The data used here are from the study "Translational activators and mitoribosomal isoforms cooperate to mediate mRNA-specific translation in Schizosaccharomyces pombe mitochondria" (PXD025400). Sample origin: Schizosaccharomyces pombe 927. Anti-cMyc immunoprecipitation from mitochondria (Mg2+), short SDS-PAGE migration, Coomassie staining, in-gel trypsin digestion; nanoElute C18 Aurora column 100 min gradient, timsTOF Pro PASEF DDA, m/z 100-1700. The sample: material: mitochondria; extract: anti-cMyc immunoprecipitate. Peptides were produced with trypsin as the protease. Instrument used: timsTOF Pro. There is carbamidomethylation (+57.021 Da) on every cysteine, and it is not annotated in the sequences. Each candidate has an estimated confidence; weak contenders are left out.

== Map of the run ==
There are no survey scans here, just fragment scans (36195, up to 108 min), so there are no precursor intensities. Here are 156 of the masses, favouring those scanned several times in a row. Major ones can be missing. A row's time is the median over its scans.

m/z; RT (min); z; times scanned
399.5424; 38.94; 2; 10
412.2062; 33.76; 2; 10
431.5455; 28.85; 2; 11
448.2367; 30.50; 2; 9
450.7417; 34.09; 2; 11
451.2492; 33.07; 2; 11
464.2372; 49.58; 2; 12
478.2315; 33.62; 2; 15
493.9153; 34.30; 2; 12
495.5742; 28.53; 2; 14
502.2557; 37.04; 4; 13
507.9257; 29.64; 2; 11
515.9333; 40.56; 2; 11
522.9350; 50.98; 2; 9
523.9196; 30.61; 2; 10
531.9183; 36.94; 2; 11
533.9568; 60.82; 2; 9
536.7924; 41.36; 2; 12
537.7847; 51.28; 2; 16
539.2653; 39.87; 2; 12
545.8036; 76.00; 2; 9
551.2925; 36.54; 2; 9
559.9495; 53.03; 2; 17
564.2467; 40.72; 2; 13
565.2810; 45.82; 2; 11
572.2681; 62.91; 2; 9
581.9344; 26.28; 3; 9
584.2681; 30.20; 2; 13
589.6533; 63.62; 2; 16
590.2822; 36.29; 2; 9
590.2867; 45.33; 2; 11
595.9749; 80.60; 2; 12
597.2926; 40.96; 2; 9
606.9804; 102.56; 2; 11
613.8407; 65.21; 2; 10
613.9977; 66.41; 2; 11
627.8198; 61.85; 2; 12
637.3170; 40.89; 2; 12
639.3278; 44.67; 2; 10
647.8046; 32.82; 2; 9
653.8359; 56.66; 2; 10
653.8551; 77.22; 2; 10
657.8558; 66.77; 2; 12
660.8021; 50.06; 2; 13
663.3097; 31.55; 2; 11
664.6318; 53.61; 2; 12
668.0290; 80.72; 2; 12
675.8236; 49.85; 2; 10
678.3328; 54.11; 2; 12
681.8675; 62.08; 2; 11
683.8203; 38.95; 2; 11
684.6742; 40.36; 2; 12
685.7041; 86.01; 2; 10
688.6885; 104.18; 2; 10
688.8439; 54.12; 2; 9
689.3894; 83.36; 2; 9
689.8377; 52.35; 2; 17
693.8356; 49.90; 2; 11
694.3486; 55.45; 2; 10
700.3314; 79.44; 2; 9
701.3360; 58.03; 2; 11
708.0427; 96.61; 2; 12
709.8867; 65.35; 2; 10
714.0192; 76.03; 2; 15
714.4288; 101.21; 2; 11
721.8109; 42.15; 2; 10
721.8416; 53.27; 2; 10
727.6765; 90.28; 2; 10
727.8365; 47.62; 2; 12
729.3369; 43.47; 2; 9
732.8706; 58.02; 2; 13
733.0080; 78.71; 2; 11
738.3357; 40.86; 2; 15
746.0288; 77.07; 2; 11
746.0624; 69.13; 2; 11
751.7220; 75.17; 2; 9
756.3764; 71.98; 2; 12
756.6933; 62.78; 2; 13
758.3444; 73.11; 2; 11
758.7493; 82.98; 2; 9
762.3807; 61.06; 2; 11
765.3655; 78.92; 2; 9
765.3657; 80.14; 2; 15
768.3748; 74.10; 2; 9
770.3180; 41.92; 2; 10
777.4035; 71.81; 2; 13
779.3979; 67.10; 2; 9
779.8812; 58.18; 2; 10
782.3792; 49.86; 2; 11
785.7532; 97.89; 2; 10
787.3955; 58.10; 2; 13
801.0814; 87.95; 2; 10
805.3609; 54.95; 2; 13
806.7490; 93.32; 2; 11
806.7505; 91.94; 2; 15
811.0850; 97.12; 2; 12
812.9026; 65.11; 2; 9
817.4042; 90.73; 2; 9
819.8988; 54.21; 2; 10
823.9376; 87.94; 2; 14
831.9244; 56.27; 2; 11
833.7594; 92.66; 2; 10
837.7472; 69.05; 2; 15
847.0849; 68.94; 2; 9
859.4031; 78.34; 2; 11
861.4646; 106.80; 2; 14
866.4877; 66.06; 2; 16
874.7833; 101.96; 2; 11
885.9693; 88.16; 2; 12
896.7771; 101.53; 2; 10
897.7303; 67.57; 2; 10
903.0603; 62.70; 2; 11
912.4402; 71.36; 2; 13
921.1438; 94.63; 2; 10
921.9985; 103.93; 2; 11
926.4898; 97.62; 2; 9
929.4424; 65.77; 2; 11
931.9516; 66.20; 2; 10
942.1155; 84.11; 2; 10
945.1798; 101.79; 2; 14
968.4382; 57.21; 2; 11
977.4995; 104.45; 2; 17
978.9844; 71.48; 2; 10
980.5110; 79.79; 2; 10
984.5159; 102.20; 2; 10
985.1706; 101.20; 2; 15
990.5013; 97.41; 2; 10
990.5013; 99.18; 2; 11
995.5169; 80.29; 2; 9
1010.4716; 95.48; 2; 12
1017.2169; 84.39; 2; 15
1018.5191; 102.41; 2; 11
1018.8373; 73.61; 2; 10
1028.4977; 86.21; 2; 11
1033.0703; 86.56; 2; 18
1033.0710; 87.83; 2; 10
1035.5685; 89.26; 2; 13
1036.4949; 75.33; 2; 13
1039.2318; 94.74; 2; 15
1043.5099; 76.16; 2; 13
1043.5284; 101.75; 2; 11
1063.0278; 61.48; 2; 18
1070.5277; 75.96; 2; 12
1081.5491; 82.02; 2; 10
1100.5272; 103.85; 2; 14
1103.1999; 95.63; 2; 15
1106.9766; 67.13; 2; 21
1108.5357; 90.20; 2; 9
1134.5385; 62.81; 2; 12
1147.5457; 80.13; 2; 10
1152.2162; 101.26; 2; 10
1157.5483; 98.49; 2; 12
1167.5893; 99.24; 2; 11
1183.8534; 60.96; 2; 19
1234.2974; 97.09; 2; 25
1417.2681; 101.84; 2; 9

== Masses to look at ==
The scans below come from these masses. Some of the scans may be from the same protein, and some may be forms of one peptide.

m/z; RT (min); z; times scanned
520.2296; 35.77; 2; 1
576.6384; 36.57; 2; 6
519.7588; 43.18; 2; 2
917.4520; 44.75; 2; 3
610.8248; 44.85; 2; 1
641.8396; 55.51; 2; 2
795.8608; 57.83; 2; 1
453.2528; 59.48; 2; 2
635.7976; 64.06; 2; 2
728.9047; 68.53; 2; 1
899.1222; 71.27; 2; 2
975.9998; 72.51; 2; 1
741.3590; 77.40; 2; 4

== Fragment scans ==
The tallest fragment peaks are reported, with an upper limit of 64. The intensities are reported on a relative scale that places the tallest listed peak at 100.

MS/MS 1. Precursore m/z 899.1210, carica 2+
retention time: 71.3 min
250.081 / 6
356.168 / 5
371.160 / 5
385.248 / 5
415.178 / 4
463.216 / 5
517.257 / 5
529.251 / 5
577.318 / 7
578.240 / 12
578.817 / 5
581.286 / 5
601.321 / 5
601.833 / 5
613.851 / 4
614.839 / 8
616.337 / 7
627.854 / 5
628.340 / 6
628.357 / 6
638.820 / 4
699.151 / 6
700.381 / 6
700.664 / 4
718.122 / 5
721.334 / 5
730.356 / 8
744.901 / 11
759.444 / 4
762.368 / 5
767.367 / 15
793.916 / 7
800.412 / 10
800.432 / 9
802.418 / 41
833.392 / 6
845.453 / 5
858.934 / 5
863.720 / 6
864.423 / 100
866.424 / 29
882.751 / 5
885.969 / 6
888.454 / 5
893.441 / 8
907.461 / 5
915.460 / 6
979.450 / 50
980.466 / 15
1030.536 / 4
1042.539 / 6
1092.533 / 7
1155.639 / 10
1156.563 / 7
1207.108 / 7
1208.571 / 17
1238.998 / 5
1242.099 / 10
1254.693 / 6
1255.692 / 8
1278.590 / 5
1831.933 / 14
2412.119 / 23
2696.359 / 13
Hits: not identified

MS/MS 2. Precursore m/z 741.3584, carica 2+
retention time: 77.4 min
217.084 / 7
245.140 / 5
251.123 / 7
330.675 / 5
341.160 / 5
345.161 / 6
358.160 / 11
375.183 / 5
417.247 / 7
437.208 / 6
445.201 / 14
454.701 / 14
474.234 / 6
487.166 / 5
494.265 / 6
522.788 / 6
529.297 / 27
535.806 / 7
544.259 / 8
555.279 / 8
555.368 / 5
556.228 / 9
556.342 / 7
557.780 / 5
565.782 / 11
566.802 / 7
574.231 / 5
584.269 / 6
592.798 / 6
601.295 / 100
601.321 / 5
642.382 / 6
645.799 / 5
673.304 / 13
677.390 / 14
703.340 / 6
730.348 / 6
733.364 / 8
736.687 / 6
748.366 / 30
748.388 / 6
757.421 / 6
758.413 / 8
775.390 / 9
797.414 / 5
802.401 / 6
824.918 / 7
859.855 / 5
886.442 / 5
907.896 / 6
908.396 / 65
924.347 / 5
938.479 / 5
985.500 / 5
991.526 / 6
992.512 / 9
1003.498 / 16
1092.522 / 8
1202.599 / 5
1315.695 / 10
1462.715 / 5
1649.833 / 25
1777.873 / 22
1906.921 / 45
Hits: none found

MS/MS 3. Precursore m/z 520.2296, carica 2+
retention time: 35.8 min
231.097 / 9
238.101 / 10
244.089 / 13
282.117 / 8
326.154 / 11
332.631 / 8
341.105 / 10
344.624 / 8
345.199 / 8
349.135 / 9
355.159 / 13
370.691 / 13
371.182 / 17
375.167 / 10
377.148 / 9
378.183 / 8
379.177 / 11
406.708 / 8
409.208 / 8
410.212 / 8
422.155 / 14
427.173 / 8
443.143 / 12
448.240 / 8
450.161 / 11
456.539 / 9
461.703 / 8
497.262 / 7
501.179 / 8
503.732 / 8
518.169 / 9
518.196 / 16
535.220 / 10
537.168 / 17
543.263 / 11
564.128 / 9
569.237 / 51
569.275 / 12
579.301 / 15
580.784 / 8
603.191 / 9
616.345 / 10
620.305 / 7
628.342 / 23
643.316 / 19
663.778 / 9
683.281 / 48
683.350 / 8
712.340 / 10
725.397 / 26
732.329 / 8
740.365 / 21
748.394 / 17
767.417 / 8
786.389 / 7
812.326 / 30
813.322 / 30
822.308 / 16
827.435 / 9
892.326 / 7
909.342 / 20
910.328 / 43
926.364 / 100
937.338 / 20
Hits:
1. INENCFDK (prob. 99%)
Source protein: Mitochondrial import inner membrane translocase subunit tim13 (tim13, Q10481)
Assignments: 409.21 [y3] | 569.24 [y4] | 683.28 [y5] | 812.33 [y6] | 926.36 [y7] | 909.34 [y7-NH3] | 518.17 [int(NENC)] | 813.32 [y6 isotope]

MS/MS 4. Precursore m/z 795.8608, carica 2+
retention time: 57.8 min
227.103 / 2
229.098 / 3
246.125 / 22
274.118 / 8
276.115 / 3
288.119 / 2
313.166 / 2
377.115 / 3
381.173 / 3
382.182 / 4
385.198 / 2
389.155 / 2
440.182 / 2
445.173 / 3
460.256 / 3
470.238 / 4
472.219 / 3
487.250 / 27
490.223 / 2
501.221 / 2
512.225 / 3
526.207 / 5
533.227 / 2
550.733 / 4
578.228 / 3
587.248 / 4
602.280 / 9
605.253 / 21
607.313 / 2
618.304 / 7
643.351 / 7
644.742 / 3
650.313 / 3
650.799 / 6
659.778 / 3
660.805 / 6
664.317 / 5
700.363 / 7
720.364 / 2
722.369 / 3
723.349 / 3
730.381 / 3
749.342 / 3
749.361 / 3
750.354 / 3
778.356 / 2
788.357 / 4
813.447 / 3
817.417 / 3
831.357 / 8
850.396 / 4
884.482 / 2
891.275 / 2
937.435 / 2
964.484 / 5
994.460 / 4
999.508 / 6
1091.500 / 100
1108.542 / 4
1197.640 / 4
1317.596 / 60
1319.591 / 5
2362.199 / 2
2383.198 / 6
Hits:
1. CIPEPGSTFDPNEK (prob. 99%)
Source protein: Mitochondrial import inner membrane translocase subunit tim13 (tim13, Q10481)
Assignments: 487.25 [y4] | 602.28 [y5] | 749.34 [y6] | 850.40 [y7] | 937.44 [y8] | 994.46 [y9] | 1091.50 [y10] | 1317.60 [y12] | 274.12 [b2] | 650.80 [y12-NH3 2+] | 246.13 [a2] | 227.10 [int(PE)] | 605.25 [int(PGSTFD)]

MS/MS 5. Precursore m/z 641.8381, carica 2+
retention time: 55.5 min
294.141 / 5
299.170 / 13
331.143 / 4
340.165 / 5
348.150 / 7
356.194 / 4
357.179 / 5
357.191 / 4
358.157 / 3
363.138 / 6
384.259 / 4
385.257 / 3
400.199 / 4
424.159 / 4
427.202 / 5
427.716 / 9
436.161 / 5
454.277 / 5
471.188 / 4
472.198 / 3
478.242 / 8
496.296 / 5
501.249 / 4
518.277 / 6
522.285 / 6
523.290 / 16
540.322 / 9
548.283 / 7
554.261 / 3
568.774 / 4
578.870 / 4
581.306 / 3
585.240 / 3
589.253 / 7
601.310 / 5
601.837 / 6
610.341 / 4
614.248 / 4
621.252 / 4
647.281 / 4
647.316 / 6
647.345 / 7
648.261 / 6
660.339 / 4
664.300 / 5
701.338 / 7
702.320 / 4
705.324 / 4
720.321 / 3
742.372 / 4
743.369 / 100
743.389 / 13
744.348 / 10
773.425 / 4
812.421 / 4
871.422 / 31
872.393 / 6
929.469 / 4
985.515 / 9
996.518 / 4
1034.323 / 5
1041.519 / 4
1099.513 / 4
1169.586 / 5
Hits:
1. LANLQPELNDR (prob. 90%)
Source protein: AP-2 complex subunit alpha (apl3, Q9C0W7)
Assignments: 743.37 [y6] | 871.42 [y7] | 1169.59 [y10] | 299.17 [b3] | 523.29 [b5-NH3] | 356.19 [int(NLQ)]

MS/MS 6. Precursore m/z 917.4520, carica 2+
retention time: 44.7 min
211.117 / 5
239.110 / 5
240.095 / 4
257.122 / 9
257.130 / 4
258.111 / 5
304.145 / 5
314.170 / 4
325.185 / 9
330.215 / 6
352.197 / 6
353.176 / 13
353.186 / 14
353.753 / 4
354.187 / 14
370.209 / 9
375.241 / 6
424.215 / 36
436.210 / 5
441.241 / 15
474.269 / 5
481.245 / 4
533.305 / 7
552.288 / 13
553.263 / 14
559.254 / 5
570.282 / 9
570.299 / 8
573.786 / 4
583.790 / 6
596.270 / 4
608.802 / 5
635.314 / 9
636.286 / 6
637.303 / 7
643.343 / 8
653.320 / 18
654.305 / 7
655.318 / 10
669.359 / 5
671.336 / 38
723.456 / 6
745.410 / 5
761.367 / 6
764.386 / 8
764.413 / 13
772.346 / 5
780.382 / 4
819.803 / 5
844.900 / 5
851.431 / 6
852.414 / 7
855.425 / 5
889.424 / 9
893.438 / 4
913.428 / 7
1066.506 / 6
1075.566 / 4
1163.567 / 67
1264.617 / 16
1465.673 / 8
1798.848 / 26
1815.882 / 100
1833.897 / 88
Hits:
1. QQLAETPTNSGSSSALSR (prob. 99%)
Source protein: Glycerophosphocholine acyltransferase 1 (gpc1, O94673)
Assignments: 375.24 [y3] | 533.31 [y5] | 764.39 [y8] | 851.43 [y9] | 1066.51 [y11] | 1163.57 [y12] | 1264.62 [y13] | 257.12 [b2] | 370.21 [b3] | 441.24 [b4] | 570.28 [b5] | 671.34 [b6] | 780.38 [y16-H2O 2+] | 844.90 [y17-NH3 2+] | 239.11 [b2-H2O] | 240.10 [b2-NH3] | 352.20 [b3-H2O] | 353.19 [b3-NH3] | 424.22 [b4-NH3] | 552.29 [b5-H2O] | 553.26 [b5-NH3] | 653.32 [b6-H2O] | 654.31 [b6-NH3] | 852.41 [b8-NH3] | 643.34 [a6] | 1833.90 [p] | 314.17 [int(LAE)]

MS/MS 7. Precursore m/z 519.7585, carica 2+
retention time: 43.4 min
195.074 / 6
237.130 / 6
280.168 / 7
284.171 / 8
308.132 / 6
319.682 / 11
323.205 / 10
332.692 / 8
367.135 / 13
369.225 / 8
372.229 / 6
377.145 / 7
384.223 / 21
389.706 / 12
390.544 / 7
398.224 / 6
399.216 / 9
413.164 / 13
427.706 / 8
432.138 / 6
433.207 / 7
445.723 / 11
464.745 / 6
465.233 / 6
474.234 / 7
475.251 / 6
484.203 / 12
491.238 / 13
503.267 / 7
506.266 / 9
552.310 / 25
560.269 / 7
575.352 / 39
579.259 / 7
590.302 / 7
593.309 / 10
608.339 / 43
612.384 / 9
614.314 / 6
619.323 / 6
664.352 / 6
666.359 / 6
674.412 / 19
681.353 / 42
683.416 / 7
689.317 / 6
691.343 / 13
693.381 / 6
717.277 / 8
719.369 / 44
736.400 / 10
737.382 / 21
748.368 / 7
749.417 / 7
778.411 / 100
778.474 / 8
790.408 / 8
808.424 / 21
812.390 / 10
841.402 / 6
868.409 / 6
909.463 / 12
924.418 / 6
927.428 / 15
Hits: unassigned

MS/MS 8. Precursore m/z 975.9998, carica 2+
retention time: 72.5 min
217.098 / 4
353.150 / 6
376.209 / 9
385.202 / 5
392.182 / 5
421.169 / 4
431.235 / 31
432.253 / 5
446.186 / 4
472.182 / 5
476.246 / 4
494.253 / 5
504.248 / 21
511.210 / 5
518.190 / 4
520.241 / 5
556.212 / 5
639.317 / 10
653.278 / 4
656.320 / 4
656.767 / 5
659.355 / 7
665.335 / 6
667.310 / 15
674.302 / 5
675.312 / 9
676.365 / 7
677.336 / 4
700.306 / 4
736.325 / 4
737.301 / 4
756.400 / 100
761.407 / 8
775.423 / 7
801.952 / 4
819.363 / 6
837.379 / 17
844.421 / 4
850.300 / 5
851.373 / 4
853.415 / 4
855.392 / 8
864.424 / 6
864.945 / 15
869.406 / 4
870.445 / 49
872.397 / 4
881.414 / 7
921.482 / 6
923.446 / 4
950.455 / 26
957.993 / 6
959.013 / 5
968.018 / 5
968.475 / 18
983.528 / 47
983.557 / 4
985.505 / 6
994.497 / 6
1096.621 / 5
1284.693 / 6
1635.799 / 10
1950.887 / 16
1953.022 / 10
Hits:
1. VFQEYSTIINPEVQQR (prob. 99%)
Source protein: AP-2 complex subunit alpha (apl3, Q9C0W7)
Assignments: 431.24 [y3] | 659.36 [y5] | 756.40 [y6] | 870.45 [y7] | 983.53 [y8] | 1096.62 [y9] | 1284.69 [y11] | 504.25 [b4] | 667.31 [b5] | 855.39 [b7] | 968.48 [b8] | 853.42 [y7-NH3] | 844.42 [y14-NH3 2+] | 736.33 [b6-H2O] | 837.38 [b7-H2O] | 950.46 [b8-H2O] | 639.32 [a5]

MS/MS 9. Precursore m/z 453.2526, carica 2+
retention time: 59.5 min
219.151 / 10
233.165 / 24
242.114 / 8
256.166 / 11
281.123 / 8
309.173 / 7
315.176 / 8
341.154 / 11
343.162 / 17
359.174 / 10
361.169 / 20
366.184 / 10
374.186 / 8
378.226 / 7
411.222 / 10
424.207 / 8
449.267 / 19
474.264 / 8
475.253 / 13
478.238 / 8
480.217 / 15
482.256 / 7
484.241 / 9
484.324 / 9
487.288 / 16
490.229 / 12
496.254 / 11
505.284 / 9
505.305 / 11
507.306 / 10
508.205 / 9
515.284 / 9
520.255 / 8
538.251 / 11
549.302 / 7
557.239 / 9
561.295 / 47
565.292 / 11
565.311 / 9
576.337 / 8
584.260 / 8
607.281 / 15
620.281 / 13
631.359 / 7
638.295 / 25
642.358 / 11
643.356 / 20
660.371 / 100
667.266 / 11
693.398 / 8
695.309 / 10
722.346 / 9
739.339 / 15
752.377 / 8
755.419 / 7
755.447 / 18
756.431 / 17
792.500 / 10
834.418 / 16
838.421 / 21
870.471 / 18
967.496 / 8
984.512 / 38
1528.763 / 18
Hits: no reliable match

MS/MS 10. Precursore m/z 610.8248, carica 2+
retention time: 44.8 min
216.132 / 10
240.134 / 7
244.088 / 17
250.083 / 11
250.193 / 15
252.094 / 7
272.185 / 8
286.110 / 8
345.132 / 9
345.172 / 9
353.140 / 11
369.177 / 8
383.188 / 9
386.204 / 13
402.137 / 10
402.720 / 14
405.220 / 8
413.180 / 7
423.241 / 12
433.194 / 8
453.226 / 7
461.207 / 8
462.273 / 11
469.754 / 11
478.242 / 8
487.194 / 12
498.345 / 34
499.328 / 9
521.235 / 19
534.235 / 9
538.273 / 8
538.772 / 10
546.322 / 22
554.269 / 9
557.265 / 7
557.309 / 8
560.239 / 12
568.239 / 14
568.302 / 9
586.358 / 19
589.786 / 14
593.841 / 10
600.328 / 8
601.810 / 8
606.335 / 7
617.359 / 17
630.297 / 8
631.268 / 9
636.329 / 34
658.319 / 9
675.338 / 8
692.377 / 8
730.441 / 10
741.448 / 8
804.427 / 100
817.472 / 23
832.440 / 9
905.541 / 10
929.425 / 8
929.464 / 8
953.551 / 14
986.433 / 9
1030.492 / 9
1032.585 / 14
Hits:
1. STNTSIANTLAK (prob. 90%)
Source protein: AP-2 complex subunit alpha (apl3, Q9C0W7)
Assignments: 546.32 [y5] | 617.36 [y6] | 730.44 [y7] | 817.47 [y8] | 600.33 [y6-NH3]

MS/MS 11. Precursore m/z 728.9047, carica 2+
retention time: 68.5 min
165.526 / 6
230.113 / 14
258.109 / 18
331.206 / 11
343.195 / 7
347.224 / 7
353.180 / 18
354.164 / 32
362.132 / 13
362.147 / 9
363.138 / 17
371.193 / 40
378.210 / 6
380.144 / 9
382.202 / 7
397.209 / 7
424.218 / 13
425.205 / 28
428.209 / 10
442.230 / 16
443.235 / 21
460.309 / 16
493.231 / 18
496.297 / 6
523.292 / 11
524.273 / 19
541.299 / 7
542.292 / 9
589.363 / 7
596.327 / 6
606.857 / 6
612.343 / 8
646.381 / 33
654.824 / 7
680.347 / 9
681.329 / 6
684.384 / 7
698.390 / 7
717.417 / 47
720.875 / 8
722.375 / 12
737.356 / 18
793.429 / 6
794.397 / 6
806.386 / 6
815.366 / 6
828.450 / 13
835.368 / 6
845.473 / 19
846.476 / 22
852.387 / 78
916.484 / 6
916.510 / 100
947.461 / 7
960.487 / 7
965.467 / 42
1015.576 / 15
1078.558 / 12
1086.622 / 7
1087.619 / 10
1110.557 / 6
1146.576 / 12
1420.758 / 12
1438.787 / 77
Hits:
1. QELAVAQAGELISK (prob. 99%)
Source protein: Mitochondrial import inner membrane translocase subunit tim13 (tim13, Q10481)
Assignments: 347.22 [y3] | 460.31 [y4] | 589.36 [y5] | 646.38 [y6] | 717.42 [y7] | 845.47 [y8] | 916.51 [y9] | 1015.58 [y10] | 1086.62 [y11] | 258.11 [b2] | 371.19 [b3] | 442.23 [b4] | 541.30 [b5] | 612.34 [b6] | 1110.56 [b11] | 828.45 [y8-NH3] | 353.18 [b3-H2O] | 354.16 [b3-NH3] | 424.22 [b4-H2O] | 425.21 [b4-NH3] | 523.29 [b5-H2O] | 524.27 [b5-NH3] | 722.38 [b7-H2O] | 793.43 [b8-H2O] | 794.40 [b8-NH3] | 230.11 [a2] | 343.20 [a3]

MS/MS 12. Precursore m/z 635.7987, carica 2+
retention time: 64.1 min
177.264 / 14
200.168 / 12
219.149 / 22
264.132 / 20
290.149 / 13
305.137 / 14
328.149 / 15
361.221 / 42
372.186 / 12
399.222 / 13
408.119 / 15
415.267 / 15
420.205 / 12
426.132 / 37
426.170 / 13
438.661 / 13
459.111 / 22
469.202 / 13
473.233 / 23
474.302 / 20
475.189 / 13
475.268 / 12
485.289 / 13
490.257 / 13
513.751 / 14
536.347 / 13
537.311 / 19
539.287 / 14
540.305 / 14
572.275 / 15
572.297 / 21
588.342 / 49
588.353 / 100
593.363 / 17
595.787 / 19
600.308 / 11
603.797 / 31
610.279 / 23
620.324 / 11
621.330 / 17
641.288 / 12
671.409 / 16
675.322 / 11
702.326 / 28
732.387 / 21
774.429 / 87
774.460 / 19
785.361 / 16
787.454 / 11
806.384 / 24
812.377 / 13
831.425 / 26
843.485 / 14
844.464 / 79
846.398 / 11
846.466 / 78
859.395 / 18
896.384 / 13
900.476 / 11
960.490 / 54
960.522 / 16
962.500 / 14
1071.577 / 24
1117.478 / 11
Hits:
1. YM(ox)DAWNIVSR (prob. 99%)
Source protein: Mitochondrial import inner membrane translocase subunit tim13 (tim13, Q10481)
Assignments: 361.22 [y3] | 474.30 [y4] | 588.34 [y5] | 774.43 [y6] | 960.49 [y8] | 426.13 [b3] | 408.12 [b3-H2O] | 603.80 [p-CH4SO 2+]

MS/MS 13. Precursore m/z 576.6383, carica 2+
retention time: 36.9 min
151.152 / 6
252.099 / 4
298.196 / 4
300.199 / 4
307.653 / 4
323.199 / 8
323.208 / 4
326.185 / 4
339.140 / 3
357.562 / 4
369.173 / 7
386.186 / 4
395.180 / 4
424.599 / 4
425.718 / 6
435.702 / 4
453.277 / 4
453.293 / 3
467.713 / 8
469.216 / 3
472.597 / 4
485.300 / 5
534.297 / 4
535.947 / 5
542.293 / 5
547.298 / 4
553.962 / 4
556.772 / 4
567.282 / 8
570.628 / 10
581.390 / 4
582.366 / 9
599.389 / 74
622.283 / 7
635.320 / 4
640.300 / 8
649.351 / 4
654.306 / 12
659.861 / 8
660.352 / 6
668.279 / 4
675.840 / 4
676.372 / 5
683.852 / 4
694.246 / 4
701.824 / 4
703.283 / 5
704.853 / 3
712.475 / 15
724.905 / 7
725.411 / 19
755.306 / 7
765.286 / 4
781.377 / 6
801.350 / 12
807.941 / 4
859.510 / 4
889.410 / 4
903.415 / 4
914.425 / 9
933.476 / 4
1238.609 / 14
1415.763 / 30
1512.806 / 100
Hits: not identified

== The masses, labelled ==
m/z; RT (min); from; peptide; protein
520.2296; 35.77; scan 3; INENCFDK; tim13
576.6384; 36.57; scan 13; unassigned; -
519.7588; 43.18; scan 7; unassigned; -
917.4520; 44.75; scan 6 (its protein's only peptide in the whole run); QQLAETPTNSGSSSALSR; gpc1 (rests on one peptide)
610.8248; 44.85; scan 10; STNTSIANTLAK; apl3
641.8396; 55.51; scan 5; LANLQPELNDR; apl3
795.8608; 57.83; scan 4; CIPEPGSTFDPNEK; tim13
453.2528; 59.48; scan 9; unassigned; -
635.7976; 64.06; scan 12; YM(ox)DAWNIVSR; tim13
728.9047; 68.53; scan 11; QELAVAQAGELISK; tim13
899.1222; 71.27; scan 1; unassigned; -
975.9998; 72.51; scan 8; VFQEYSTIINPEVQQR; apl3
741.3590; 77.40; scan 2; unassigned; -

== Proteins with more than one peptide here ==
- Scans 3, 4, 11 and 12: 4 peptides of Mitochondrial import inner membrane translocase subunit tim13 (tim13, Q10481). These scans cover residues 27-62 and 72-81 of its 95 residues.
- Scans 5, 8 and 10: 3 peptides of AP-2 complex subunit alpha (apl3, Q9C0W7). These scans cover residues 537-547, 551-566 and 857-868 of its 878 residues.